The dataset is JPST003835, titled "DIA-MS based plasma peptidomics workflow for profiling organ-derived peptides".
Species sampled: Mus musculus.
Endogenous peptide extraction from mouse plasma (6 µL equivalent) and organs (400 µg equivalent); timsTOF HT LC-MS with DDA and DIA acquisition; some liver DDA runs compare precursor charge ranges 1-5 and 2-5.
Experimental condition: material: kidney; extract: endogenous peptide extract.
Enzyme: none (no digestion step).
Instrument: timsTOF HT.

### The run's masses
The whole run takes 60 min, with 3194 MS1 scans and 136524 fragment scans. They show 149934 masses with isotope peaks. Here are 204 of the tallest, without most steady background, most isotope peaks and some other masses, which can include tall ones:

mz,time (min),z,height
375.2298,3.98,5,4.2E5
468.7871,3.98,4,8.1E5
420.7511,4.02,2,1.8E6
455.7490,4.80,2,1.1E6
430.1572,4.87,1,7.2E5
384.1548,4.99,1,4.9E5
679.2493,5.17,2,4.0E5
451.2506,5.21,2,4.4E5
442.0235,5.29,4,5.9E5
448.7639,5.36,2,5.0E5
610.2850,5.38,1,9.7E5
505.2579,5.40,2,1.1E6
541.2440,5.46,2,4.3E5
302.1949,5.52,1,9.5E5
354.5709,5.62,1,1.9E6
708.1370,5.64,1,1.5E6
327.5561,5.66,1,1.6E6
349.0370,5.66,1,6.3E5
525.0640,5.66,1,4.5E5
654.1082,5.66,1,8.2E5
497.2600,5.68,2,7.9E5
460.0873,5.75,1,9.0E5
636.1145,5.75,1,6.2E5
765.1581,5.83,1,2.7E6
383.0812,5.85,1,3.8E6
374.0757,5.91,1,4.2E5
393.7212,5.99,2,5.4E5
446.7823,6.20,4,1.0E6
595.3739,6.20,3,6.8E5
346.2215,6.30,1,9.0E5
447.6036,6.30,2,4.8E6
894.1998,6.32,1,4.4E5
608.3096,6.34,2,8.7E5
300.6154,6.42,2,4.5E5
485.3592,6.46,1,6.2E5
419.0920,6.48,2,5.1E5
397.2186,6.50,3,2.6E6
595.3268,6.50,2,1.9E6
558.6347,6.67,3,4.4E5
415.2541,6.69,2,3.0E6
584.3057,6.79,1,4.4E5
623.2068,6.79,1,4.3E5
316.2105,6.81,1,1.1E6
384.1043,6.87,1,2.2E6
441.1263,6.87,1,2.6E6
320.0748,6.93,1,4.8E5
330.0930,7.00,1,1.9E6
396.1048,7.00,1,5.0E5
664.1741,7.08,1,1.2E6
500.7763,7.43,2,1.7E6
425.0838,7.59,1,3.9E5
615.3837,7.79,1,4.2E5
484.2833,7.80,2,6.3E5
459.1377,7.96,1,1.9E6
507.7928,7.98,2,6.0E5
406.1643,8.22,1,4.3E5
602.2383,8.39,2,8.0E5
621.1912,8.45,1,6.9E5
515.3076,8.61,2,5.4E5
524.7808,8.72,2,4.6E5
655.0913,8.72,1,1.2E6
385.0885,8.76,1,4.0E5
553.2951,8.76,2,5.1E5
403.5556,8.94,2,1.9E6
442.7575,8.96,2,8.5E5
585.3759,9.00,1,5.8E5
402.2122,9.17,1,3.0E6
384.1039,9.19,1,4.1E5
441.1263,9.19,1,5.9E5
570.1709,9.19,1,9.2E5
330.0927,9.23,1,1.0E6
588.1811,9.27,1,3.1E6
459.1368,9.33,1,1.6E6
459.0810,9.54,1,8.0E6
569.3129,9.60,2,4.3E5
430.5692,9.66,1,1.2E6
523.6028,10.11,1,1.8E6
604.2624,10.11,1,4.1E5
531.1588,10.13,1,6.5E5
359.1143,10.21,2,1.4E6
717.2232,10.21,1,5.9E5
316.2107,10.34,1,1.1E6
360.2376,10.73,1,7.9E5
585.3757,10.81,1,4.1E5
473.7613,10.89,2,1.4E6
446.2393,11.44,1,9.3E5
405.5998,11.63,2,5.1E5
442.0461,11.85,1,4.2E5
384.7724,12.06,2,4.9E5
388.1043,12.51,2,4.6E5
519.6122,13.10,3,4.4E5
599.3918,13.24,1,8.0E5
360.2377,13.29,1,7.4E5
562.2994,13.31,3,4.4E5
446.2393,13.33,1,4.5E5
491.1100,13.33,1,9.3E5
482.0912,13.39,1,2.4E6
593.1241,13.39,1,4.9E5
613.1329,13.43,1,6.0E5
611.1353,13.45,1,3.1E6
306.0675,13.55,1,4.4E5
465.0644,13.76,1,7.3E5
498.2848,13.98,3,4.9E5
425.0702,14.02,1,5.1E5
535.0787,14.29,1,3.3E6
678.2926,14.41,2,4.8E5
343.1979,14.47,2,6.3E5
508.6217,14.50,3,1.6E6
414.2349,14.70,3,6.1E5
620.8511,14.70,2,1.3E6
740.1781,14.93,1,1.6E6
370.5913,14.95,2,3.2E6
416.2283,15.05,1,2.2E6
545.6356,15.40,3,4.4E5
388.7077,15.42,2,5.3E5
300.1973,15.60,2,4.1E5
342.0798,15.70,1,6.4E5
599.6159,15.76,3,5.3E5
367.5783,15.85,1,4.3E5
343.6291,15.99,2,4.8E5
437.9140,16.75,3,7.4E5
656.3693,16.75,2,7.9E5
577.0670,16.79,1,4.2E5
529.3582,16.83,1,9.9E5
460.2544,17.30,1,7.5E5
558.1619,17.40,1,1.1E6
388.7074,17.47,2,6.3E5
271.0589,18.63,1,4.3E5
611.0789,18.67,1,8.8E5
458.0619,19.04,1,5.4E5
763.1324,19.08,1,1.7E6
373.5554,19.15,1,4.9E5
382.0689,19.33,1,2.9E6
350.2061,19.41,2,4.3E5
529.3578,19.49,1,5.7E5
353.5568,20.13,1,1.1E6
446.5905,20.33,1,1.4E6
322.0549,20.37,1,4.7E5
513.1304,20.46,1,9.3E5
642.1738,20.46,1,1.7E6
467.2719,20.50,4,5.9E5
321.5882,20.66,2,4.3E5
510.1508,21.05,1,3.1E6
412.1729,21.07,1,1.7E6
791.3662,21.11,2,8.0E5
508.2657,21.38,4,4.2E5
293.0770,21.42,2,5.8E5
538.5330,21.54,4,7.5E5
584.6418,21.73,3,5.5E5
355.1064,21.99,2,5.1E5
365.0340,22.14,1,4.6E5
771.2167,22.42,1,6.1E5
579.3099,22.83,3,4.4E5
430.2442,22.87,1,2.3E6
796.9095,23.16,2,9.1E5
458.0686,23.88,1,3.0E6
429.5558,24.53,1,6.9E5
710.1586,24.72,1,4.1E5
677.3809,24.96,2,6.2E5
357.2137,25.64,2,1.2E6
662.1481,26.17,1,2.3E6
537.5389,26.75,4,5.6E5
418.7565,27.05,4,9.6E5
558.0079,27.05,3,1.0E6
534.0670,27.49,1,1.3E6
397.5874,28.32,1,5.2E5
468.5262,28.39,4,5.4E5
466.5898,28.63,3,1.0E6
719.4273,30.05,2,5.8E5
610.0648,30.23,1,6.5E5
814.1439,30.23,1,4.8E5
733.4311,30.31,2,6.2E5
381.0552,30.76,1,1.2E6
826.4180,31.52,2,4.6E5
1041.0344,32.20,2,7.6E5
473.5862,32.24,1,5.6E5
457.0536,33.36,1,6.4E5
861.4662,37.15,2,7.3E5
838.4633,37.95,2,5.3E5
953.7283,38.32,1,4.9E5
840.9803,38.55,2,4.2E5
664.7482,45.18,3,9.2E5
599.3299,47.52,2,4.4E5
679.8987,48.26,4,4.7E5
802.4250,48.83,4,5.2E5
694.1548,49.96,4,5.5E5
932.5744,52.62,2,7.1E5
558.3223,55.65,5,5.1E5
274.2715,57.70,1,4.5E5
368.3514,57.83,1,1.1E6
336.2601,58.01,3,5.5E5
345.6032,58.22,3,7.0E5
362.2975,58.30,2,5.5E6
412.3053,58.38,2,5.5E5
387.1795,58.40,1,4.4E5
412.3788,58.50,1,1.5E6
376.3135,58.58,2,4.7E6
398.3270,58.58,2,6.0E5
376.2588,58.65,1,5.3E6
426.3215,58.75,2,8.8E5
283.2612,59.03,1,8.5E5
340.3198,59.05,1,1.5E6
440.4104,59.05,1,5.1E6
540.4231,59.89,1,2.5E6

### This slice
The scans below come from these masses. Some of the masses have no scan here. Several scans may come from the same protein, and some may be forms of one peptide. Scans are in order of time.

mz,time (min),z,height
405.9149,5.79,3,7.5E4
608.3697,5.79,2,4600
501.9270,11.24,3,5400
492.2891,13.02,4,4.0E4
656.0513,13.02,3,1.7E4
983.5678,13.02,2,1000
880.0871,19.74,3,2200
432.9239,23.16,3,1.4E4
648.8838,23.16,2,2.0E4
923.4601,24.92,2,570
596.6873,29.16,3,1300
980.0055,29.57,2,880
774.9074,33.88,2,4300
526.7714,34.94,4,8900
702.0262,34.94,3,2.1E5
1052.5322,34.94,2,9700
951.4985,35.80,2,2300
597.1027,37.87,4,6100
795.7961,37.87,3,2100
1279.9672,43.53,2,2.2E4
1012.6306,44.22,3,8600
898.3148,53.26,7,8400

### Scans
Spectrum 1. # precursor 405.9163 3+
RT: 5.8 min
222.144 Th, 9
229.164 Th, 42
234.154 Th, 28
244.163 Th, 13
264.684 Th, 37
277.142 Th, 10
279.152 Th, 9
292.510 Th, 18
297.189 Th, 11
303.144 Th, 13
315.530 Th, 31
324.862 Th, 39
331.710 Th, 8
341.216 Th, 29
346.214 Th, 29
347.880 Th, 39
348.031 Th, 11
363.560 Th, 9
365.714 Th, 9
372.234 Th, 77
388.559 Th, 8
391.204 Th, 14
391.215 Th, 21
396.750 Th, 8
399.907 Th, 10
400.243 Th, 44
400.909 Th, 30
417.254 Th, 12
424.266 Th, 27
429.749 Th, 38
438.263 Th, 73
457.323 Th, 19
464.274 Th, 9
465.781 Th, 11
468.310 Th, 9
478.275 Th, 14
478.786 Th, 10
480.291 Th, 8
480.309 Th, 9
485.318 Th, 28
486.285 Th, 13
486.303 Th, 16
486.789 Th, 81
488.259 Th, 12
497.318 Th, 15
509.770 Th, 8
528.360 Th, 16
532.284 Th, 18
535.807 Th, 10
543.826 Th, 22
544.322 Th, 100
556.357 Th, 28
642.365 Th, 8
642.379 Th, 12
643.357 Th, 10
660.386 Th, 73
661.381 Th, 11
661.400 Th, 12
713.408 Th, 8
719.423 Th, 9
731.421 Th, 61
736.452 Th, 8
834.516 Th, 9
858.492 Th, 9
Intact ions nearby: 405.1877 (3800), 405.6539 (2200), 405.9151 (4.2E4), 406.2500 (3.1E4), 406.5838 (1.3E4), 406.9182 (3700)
Ion assignments:
244.163	y2 +PK
341.216	y3 +P
497.318	y4 +R
660.386	y5 +Y
731.421	y6 +A
372.234	b3 +SRK
485.318	b4 +L
556.357	b5 +A
719.423	b6 +Y
438.263	b7++ +R
486.789	b8++ +P
480.291	y4-NH3
643.357	y5-NH3
234.154	b4-H2O++
858.492	b7-NH3
429.749	b7-NH3++
478.275	b8-NH3++
457.323	a4
528.360	a5
399.907	prec-H2O+++
400.243	prec-NH3+++
488.259	int AYRP
Call: SRKLAYRPPK (0.99)

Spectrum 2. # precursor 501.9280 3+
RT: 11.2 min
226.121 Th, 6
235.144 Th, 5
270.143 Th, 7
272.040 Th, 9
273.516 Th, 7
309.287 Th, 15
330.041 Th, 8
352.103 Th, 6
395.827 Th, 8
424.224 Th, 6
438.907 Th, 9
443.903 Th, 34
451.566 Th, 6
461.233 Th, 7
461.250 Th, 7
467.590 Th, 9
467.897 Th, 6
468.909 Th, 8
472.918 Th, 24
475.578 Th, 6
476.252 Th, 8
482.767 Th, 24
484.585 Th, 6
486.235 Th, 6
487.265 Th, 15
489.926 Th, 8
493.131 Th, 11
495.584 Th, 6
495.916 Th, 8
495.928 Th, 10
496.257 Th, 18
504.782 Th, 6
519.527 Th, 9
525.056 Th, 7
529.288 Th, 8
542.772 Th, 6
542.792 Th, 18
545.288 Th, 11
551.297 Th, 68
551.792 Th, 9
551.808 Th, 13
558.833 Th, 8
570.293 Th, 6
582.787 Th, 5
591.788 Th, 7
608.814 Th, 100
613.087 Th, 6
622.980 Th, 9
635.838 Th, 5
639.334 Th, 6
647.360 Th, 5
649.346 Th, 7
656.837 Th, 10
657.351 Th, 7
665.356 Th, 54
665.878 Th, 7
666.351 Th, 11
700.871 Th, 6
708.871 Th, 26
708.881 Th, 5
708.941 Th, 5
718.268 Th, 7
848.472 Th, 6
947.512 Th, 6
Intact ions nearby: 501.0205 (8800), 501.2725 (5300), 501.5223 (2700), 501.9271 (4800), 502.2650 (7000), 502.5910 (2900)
Ion assignments:
482.767	y8++
551.297	y9++ +H
608.814	y10++ +D
665.356	y11++ +L
443.903	y11+++
708.871	y12++ +S
472.918	y12+++
947.512	y8-NH3
542.792	y9-NH3++
656.837	y11-NH3++
270.143	b3-H2O
495.928	prec-H2O+++
496.257	prec-NH3+++
Call: SSLDHTSIRRGFQ (0.90)

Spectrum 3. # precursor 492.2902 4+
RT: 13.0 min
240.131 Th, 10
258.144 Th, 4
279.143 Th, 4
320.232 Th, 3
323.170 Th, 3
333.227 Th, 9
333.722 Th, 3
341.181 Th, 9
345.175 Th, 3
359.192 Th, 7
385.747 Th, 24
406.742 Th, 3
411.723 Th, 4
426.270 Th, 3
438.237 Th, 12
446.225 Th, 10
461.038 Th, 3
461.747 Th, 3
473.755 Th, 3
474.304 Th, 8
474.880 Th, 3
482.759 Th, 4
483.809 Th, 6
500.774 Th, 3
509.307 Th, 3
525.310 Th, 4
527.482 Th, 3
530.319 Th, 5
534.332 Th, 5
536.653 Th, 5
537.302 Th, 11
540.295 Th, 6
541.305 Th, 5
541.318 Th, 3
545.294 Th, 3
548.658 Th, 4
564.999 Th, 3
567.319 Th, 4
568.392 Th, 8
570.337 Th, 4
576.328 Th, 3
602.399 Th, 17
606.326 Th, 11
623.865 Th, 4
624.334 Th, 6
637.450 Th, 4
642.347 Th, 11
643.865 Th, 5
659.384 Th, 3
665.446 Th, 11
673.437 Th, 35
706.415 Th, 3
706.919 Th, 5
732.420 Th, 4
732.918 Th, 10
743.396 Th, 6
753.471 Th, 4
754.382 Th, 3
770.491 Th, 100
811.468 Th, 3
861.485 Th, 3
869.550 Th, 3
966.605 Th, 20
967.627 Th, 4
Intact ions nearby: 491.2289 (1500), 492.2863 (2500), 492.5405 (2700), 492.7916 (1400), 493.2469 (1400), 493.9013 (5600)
Ion assignments:
474.304	y4
602.399	y5 +K
673.437	y6 +A
770.491	y7 +P
385.747	y7++
869.550	y8 +V
966.605	y9 +P
483.809	y9++
534.332	y10++ +T
706.415	y13++ +SEK
536.653	y15+++ +PV
570.337	y16+++ +T
258.144	b2 +EK
359.192	b3 +T
642.347	b6 +PVS
500.774	b9++ +EKT
753.471	y7-NH3
426.270	y8-H2O++
240.131	b2-H2O
341.181	b3-H2O
438.237	b4-H2O
537.302	b5-H2O
624.334	b6-H2O
540.295	b10-H2O++
345.175	int SEK
446.225	int SEKT
665.446	int PAKRLV
706.919	y13++ M+1
Call: EKTPVSEKTPVPAKRLVS (0.99)

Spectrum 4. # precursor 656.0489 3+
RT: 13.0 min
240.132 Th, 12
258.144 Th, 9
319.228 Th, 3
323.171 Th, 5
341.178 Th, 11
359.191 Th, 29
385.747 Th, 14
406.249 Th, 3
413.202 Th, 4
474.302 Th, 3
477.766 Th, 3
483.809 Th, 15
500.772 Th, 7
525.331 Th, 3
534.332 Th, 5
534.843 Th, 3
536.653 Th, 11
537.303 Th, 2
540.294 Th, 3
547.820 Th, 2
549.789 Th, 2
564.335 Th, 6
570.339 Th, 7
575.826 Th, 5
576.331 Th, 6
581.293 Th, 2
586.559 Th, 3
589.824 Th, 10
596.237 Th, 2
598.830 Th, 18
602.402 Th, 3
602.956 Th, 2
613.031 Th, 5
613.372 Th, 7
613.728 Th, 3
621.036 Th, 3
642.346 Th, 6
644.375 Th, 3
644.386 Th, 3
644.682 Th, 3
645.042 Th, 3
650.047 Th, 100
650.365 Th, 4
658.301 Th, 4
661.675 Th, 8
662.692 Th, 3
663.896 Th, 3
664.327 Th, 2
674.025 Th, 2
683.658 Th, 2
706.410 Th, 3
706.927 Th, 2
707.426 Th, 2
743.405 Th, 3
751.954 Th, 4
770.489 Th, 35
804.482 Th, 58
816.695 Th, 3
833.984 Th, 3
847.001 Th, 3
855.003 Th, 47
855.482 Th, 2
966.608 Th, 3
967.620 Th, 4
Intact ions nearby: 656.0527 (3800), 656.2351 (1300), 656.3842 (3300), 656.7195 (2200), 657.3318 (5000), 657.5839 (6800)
The same neutral mass as scan 3, at another charge and at about the same time. Recurring here: scan 3's y7, y7++, y9, y9++, y10++, y13++, y15+++ and y16+++.
Ion assignments:
474.302	y4
602.402	y5 +K
770.489	y7 +PA
385.747	y7++
966.608	y9 +PV
483.809	y9++
534.332	y10++ +T
706.410	y13++ +SEK
804.482	y15++ +PV
536.653	y15+++
855.003	y16++ +T
570.339	y16+++
613.031	y17+++ +K
258.144	b2 +EK
359.191	b3 +T
642.346	b6 +PVS
500.772	b9++ +EKT
598.830	b11++ +PV
525.331	y10-H2O++
240.132	b2-H2O
341.178	b3-H2O
537.303	b5-H2O
540.294	b10-H2O++
589.824	b11-H2O++
650.047	prec-H2O+++
650.365	prec-NH3+++
413.202	int PVSE
Call: EKTPVSEKTPVPAKRLVS (0.99)

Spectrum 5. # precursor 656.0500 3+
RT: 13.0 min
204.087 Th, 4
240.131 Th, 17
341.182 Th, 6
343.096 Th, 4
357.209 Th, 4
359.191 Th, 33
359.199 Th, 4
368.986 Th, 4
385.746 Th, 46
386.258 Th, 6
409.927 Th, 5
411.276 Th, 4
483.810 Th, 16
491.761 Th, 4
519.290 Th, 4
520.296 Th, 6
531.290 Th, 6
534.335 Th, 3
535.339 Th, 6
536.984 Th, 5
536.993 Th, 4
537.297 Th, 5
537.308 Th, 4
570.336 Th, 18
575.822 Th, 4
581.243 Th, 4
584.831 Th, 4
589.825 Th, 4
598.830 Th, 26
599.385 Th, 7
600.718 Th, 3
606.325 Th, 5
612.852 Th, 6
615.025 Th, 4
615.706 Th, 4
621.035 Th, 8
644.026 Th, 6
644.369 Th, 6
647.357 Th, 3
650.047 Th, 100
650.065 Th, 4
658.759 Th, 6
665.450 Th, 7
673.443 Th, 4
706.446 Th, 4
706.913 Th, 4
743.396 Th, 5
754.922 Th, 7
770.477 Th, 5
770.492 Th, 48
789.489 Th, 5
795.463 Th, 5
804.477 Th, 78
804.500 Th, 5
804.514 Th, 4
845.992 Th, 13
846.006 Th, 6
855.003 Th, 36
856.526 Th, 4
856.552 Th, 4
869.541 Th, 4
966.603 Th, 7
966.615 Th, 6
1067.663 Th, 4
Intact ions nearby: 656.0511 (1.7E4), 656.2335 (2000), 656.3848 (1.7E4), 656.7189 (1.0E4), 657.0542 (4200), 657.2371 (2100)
Same precursor as scan 4 and at about the same time. Recurring here: that scan's y7, y7++, y9, y9++, y10++, y15++, y16++ and y16+++.
Ion assignments:
673.443	y6
770.492	y7 +P
385.746	y7++
966.615	y9 +PV
483.810	y9++
1067.663	y10 +T
534.335	y10++
804.477	y15++
855.003	y16++ +T
570.336	y16+++
359.191	b3 +EKT
598.830	b11++
647.357	b12++ +P
795.463	y15-H2O++
845.992	y16-H2O++
240.131	b2-H2O
341.182	b3-H2O
537.308	b5-H2O
491.761	b9-H2O++
589.825	b11-H2O++
650.047	prec-H2O+++
665.450	int PAKRLV
Call: EKTPVSEKTPVPAKRLVS (0.90)

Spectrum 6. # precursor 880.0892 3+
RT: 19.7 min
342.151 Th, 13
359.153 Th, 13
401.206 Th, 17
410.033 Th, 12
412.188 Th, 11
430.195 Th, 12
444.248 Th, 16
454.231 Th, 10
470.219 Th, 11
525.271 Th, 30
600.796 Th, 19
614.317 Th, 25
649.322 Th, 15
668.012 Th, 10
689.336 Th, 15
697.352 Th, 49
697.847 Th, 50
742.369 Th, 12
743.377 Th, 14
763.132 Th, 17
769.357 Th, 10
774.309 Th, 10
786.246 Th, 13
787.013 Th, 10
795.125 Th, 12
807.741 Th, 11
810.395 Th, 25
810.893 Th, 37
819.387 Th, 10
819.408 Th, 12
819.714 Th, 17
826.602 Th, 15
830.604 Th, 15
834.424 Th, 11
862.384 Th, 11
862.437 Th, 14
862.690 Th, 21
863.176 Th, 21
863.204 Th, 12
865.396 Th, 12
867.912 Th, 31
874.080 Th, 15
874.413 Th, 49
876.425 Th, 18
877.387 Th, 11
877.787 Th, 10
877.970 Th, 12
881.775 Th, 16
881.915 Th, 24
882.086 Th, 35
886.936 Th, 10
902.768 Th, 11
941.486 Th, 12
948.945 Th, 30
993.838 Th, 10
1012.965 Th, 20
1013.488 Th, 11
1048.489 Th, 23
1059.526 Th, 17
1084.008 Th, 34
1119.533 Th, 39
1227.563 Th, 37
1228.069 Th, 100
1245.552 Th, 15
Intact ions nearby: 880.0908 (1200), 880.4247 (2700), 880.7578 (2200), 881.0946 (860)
Ion assignments:
697.352	y12++
810.395	y14++ +PE
948.945	y16++ +YN
1012.965	y17++ +Q
1048.489	y18++ +A
1084.008	y19++ +A
1119.533	y20++ +A
1227.563	y22++ +SE
401.206	b4
614.317	b7 +AAA
742.369	b8 +Q
1245.552	b12
454.231	b5-H2O
525.271	b6-H2O
886.936	b17-NH3++
874.080	prec-H2O+++
874.413	prec-NH3+++
359.153	int SEAA
810.893	y14++ M+1
1228.069	y22++ M+1
Call: AISEAAAQYNPEPPPPRSHYSNIE (0.90)

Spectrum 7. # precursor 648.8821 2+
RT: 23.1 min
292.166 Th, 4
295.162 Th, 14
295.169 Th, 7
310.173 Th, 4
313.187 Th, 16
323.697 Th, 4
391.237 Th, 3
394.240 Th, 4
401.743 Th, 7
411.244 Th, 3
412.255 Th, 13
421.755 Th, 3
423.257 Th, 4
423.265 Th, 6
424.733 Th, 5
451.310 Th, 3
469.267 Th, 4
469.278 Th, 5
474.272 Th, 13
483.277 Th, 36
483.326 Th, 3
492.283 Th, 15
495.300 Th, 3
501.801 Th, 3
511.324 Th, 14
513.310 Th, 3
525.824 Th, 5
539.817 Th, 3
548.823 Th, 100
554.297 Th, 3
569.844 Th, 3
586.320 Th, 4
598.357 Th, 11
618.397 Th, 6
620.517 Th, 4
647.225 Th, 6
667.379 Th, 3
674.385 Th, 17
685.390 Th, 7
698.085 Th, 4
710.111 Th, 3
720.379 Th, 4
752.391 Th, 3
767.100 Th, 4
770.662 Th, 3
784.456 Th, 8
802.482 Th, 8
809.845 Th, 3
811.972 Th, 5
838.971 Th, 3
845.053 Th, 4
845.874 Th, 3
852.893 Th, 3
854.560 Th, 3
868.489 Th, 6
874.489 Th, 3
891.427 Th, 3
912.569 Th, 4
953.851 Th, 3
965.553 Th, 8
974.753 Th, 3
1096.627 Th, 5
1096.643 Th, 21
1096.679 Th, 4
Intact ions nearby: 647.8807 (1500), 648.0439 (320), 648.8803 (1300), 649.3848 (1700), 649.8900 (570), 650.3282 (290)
Ion assignments:
295.162	y2 +YI
423.257	y3 +K
586.320	y4 +Y
685.390	y5 +V
784.456	y6 +V
912.569	y7 +K
1096.643	y9 +PS
548.823	y9++
598.357	y10++ +V
513.310	b5
874.489	b8 +VVY
501.801	b9++ +K
539.817	y9-H2O++
495.300	b5-H2O
313.187	int PSK
412.255	int VPSK
511.324	int PSKVV
554.297	int VYKY
674.385	int PSKVVY
Call: TVPSKVVYKYI (0.99)

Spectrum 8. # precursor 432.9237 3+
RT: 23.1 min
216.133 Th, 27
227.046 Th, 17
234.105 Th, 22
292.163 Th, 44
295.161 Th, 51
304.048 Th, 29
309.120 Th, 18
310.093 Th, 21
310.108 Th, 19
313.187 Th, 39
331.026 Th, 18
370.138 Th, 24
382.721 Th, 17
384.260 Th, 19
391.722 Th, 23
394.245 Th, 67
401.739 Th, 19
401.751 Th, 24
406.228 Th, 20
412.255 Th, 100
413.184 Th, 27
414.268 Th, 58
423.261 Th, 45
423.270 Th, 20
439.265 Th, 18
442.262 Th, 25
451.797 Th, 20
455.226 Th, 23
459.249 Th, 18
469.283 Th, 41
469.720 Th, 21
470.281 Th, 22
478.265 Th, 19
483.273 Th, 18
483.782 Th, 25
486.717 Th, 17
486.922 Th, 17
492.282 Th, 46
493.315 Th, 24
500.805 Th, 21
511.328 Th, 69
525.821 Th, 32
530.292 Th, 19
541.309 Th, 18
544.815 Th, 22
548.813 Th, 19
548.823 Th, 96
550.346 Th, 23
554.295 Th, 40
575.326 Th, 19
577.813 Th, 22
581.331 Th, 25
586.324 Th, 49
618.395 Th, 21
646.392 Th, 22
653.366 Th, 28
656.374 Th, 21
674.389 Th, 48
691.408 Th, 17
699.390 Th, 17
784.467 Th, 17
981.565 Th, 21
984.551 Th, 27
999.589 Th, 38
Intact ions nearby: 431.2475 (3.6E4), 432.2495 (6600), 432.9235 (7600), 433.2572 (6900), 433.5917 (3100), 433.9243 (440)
The same neutral mass as scan 7, in a different charge state and at about the same time. The peaks in common include that scan's y2, y3, y4, y6 and y9++.
Ion assignments:
295.161	y2 +YI
423.261	y3 +K
586.324	y4 +Y
784.467	y6 +VV
999.589	y8 +SK
548.823	y9++ +P
Call: TVPSKVVYKYI (0.99)

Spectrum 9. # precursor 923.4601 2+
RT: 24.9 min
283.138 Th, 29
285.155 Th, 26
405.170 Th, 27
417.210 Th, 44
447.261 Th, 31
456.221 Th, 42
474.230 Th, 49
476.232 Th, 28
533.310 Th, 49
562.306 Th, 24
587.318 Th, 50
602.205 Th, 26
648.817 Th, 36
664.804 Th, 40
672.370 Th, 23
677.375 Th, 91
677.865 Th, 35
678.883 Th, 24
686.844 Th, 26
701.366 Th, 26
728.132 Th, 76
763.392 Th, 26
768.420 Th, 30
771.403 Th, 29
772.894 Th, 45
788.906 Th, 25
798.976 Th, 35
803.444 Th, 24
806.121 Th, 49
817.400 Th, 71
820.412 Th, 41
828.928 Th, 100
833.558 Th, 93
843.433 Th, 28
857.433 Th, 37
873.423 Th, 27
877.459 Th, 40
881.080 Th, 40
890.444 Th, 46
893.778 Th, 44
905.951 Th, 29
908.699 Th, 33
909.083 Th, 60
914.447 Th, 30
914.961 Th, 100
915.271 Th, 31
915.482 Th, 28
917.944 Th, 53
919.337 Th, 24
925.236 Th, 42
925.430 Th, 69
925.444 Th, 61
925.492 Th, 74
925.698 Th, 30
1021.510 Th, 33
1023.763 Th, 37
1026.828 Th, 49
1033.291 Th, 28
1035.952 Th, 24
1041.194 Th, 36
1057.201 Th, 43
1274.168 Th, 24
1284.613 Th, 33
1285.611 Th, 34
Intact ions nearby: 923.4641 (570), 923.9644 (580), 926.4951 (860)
Ion assignments:
417.210	y5
474.230	y6 +G
587.318	y7 +L
701.366	y9 +GG
1285.611	y18
803.444	b8
686.844	b17++
828.928	b21++
857.433	b22++ +G
285.155	y3-H2O
283.138	b3-H2O
672.370	b6-NH3
843.433	b9-NH3
763.392	b20-H2O++
820.412	b21-NH3++
914.447	prec-H2O++
914.961	prec-NH3++
Call: VNSFLKGGGGGGGGGGLGGGLGN (0.90)

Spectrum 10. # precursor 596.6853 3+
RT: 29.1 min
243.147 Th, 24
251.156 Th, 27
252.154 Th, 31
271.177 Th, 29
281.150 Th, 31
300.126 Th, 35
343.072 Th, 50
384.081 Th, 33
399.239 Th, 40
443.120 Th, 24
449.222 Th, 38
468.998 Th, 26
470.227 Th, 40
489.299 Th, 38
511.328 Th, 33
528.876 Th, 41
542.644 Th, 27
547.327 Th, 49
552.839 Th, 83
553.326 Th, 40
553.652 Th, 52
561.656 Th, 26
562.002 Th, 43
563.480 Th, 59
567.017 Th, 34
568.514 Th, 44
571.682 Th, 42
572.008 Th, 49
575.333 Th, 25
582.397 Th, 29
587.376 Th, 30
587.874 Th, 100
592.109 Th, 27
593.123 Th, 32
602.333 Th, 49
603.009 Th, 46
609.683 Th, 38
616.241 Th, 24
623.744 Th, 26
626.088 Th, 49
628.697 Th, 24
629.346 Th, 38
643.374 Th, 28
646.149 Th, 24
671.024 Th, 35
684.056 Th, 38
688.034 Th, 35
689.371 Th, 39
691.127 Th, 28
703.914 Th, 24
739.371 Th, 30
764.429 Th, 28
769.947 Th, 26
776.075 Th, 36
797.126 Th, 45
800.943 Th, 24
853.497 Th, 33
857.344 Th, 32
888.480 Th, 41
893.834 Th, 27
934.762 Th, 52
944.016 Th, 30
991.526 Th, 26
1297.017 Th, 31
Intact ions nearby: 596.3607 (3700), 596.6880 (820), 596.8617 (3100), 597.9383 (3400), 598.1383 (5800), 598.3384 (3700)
Ion assignments:
703.914	y12-H2O++
575.333	b5-H2O
Call: LHLQTVPSKVVYKYI (0.35)

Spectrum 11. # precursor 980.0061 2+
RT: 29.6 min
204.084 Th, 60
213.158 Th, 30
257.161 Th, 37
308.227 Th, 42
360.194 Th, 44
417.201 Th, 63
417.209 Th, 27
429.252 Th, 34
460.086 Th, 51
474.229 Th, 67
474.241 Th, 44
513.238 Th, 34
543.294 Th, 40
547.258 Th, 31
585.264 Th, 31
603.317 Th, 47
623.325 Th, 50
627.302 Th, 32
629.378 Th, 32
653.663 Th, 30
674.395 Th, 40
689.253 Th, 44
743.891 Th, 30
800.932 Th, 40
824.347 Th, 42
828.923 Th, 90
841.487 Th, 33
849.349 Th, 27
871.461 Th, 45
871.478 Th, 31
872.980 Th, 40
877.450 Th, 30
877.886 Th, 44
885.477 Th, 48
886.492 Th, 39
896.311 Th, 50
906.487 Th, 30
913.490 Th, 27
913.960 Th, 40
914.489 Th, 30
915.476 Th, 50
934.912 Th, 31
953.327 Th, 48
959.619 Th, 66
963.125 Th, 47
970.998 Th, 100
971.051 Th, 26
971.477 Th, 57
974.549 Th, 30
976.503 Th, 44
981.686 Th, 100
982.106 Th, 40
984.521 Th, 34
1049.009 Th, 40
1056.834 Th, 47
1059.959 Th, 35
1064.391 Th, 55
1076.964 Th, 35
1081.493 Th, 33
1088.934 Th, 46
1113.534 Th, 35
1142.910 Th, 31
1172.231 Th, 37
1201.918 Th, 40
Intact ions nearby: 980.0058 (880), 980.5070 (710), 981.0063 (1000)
Against scan 9, this peptide measures about 113.09 Da heavier. Shared peaks include that scan's y5 and y6. Shifted by that mass, divided by the ion's charge: that scan's b21++ to 885.477 (b22++ here).
Ion assignments:
360.194	y4
417.209	y5 +G
474.229	y6 +G
213.158	b2 +LV
674.395	b6
828.923	b21++
885.477	b22++ +L
627.302	y8-NH3
543.294	b5-H2O
841.487	b8-H2O
970.998	prec-H2O++
971.477	prec-NH3++
Call: LVNSFLKGGGGGGGGGGLGGGLGN (0.90)

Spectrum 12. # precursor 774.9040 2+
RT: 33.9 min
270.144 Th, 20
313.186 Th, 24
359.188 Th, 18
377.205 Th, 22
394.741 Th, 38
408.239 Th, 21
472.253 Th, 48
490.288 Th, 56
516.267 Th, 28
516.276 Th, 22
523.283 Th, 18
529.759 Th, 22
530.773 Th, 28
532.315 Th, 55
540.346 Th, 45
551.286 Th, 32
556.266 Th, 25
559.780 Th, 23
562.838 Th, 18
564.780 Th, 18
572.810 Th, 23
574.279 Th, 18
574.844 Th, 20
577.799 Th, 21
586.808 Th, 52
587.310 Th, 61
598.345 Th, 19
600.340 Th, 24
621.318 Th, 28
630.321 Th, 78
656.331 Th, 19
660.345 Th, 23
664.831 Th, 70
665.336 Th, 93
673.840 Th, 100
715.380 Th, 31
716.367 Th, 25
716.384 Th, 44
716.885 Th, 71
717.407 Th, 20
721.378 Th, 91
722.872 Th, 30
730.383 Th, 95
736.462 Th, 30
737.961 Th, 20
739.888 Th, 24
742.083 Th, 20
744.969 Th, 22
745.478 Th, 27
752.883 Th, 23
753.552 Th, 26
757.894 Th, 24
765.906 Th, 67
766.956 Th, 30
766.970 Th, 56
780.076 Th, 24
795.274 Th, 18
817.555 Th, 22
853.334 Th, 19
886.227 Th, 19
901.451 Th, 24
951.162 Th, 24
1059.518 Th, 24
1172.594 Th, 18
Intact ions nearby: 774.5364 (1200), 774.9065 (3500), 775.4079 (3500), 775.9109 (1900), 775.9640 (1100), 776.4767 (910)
Ion assignments:
377.205	y4
490.288	y5 +L
472.253	b4
600.340	b5 +K
715.380	b6 +D
901.451	b7 +W
1059.518	b9 +SA
1172.594	b10 +L
586.808	b10++
630.321	b11++ +S
673.840	b12++ +S
730.383	b13++ +L
359.188	y4-H2O
530.773	y10-NH3++
577.799	b10-H2O++
621.318	b11-H2O++
664.831	b12-H2O++
665.336	b12-NH3++
721.378	b13-H2O++
765.906	prec-H2O++
587.310	b10++ M+1
Call: (ac)-SVSRKDWSALSSLA (0.99)

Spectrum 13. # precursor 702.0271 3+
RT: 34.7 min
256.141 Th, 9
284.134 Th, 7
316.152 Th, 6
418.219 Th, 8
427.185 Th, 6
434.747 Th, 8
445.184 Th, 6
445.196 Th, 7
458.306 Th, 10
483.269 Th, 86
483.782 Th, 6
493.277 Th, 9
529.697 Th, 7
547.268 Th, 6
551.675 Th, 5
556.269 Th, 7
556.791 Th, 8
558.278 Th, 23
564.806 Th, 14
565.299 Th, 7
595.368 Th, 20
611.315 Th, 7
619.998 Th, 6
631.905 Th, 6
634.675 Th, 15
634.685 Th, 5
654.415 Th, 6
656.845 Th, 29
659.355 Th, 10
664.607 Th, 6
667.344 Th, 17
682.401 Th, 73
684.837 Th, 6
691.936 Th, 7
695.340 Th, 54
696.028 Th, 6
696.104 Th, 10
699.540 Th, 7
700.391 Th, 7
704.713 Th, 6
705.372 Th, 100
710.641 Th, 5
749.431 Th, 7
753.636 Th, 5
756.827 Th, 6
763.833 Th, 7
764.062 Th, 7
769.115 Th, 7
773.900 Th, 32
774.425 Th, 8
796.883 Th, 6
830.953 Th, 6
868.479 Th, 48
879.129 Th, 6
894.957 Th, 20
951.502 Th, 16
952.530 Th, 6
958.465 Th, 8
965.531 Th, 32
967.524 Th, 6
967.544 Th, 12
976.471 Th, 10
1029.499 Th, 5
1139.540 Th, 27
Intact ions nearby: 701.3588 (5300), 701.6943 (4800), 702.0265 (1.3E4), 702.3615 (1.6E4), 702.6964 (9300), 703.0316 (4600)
Ion assignments:
458.306	y4
595.368	y5 +H
682.401	y6 +S
868.479	y7 +W
434.747	y7++
965.531	y8 +P
483.269	y8++
564.806	y9++ +Y
656.845	y11++ +PS
705.372	y12++ +P
773.900	y13++ +H
894.957	y15++ +EL
951.502	y16++ +L
634.675	y16+++
316.152	b3 +SDL
445.196	b4 +E
558.278	b5 +L
695.340	b6 +H
976.471	b9 +PPS
1139.540	b10 +Y
427.185	b4-H2O
958.465	b9-H2O
667.344	a6
696.028	prec-H2O+++
493.277	int LELH
Call: SDLELHPPSYPWSHRGLL (0.99)

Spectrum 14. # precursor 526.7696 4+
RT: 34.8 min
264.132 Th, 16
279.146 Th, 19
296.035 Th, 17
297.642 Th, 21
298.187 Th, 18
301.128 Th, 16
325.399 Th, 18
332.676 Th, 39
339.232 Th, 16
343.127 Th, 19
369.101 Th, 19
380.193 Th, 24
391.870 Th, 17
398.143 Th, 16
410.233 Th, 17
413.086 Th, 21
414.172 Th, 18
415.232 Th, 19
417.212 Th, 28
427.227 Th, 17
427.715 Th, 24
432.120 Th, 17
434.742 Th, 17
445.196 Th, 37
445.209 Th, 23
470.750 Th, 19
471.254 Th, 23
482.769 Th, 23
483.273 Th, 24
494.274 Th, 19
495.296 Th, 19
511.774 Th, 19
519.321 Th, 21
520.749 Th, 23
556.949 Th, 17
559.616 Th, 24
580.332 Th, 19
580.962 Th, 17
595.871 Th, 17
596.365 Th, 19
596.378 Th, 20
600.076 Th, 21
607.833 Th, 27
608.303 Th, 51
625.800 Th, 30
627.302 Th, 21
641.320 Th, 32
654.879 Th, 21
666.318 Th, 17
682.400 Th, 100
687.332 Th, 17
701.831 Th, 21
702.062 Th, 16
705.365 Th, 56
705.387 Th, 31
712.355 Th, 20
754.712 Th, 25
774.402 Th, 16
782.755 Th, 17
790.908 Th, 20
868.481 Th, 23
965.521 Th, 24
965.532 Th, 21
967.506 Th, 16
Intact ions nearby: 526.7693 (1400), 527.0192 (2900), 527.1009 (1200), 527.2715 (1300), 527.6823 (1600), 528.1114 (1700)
Same neutral mass as scan 13, in a different charge state and at about the same time. The peaks in common include scan 13's b4, y6, y7, y7++, y8, y8++ and y12++.
Ion assignments:
298.187	y5++
682.400	y6 +S
868.481	y7 +W
434.742	y7++
965.532	y8 +P
483.273	y8++
705.365	y12++
445.196	b4
380.193	int ELH
445.209	int PPSY
Call: SDLELHPPSYPWSHRGLL (0.90)

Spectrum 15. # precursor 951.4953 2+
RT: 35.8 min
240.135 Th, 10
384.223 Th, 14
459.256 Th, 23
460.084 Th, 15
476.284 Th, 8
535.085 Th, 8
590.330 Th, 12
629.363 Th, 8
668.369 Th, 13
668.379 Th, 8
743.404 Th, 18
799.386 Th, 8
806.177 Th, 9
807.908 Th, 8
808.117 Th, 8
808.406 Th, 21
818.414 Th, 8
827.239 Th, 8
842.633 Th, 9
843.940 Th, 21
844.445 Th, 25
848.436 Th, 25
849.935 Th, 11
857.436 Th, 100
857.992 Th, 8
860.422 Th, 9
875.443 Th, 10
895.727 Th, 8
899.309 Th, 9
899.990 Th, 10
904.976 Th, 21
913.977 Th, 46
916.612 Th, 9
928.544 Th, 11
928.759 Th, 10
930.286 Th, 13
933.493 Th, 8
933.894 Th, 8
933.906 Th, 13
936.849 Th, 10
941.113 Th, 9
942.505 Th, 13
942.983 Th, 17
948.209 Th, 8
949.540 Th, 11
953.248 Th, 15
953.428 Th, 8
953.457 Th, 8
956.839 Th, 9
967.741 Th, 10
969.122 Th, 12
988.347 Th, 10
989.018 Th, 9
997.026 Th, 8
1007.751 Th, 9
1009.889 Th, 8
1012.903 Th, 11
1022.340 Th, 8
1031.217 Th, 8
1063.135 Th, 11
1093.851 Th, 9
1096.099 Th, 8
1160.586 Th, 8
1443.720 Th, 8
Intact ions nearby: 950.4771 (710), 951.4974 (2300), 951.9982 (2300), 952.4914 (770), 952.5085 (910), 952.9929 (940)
Ion assignments:
459.256	y5
629.363	y7 +GL
743.404	y9 +GG
476.284	b4
590.330	b6 +GG
818.414	b10
875.443	b11 +G
1443.720	b19
807.908	b21++ +GN
857.436	b22++ +V
913.977	b23++ +L
384.223	y4-H2O
799.386	b21-NH3++
848.436	b22-H2O++
904.976	b23-H2O++
942.983	prec-NH3++
Call: SFLKGGGGGGGGGGLGGGLGNVLG (0.90)

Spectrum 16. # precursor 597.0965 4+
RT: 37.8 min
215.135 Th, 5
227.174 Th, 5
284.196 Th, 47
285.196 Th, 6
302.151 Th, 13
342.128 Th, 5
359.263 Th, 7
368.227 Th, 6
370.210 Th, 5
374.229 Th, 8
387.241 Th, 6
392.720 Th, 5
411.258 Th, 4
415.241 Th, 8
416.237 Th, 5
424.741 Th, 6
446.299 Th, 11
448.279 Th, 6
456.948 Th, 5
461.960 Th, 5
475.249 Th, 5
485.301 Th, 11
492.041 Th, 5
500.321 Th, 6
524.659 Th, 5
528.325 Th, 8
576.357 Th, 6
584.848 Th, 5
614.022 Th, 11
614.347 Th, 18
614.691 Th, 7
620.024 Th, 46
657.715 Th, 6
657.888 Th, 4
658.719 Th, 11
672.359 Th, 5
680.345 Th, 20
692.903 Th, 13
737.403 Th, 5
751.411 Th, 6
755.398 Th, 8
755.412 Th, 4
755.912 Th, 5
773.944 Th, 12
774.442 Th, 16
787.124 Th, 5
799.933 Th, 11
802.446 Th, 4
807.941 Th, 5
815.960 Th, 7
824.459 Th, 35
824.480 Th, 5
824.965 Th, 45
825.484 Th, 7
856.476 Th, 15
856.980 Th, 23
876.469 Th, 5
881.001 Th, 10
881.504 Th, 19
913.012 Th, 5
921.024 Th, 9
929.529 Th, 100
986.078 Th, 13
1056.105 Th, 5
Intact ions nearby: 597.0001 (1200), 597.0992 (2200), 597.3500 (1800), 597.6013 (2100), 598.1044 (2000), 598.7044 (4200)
Ion assignments:
359.263	y3 +VLK
446.299	y4 +S
773.944	y12++
824.459	y13++ +T
881.001	y14++ +L
929.529	y15++ +P
620.024	y15+++
986.078	y16++ +L
657.715	y16+++
302.151	b3 +MGL
415.241	b4 +L
528.325	b5 +L
215.135	y4-NH3++
815.960	y13-NH3++
921.024	y15-NH3++
387.241	a4
284.196	int GLL
774.442	y12++ M+1
824.965	y13++ M+1
881.504	y14++ M+1
Call: MGLLLPLTYAMKRHKWSVLK (0.90)

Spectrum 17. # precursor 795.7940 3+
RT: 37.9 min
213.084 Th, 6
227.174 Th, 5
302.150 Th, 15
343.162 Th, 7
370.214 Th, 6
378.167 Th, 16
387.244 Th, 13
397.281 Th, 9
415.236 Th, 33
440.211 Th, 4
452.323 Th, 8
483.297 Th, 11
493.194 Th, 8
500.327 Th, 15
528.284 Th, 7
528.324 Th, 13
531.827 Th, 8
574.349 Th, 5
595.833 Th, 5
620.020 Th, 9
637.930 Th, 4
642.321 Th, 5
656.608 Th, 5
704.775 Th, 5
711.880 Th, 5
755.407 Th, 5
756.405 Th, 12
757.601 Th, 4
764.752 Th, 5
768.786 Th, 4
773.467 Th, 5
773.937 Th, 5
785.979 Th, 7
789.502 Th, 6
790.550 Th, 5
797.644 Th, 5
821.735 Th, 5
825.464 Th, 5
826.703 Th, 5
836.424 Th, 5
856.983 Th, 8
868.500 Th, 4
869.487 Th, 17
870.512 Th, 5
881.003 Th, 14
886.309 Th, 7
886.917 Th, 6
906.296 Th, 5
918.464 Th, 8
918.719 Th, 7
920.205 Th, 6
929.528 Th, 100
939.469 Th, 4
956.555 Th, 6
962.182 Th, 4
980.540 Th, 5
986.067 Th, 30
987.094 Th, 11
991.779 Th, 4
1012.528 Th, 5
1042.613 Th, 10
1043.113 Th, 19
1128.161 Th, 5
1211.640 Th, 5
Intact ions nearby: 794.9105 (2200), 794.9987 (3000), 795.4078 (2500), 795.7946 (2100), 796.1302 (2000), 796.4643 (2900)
Same neutral mass as scan 16, at another charge and at about the same time. Recurring here: that scan's b3, b4, b5, y12++, y14++, y15++ and y16++.
Ion assignments:
773.937	y12++
881.003	y14++ +LT
929.528	y15++ +P
986.067	y16++ +L
1042.613	y17++ +L
302.150	b3 +MGL
415.236	b4 +L
528.324	b5 +L
868.500	b15-H2O++
387.244	a4
500.327	a5
397.281	int GLLL
1043.113	y17++ M+1
Call: MGLLLPLTYAMKRHKWSVLK (0.90)
Apparently also in the isolation window: REIENLILNDPDF/2 at m/z 794.41, with y3 378.167, y4 493.194, b5 642.321, b6 755.407

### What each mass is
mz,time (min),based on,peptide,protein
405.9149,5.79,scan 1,SRKLAYRPPK,Cyc1
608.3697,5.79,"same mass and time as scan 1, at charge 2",SRKLAYRPPK,Cyc1
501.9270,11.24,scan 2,SSLDHTSIRRGFQ,Cyc1
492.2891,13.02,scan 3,EKTPVSEKTPVPAKRLVS,Lad1
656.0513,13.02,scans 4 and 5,EKTPVSEKTPVPAKRLVS,Lad1
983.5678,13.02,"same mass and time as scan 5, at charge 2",EKTPVSEKTPVPAKRLVS,Lad1
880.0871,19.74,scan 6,AISEAAAQYNPEPPPPRSHYSNIE,Capns1
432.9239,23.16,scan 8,TVPSKVVYKYI,Mrps24
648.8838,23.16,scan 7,TVPSKVVYKYI,Mrps24
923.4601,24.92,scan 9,VNSFLKGGGGGGGGGGLGGGLGN,Capns1
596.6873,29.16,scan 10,LHLQTVPSKVVYKYI (only a guess),"Mrps24, if the peptide is right"
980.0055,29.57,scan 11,LVNSFLKGGGGGGGGGGLGGGLGN,Capns1
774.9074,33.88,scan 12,(ac)-SVSRKDWSALSSLA,Lad1
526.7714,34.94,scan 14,SDLELHPPSYPWSHRGLL,Cyc1
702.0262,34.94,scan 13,SDLELHPPSYPWSHRGLL,Cyc1
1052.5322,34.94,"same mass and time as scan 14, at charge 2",SDLELHPPSYPWSHRGLL,Cyc1
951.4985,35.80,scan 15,SFLKGGGGGGGGGGLGGGLGNVLG,Capns1
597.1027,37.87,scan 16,MGLLLPLTYAMKRHKWSVLK,Cyc1
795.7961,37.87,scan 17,MGLLLPLTYAMKRHKWSVLK,Cyc1
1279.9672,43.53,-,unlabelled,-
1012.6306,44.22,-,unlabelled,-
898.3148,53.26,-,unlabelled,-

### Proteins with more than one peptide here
- Scans 1, 2, 13, 14, 16 and 17: 4 peptides of Cytochrome c1, heme protein, mitochondrial (Cyc1, Q9D0M3). These scans cover residues 85-115 and 296-325 of its 325 residues.
- Scans 3, 4, 5 and 12: 2 peptides of Ladinin-1 (Lad1, P57016). These scans cover residues 2-15 and 185-202 of its 528 residues.
- Scans 6, 9, 11 and 15: 4 peptides of Calpain small subunit 1 (Capns1, O88456). These scans cover residues 3-29 and 68-91 of its 268 residues.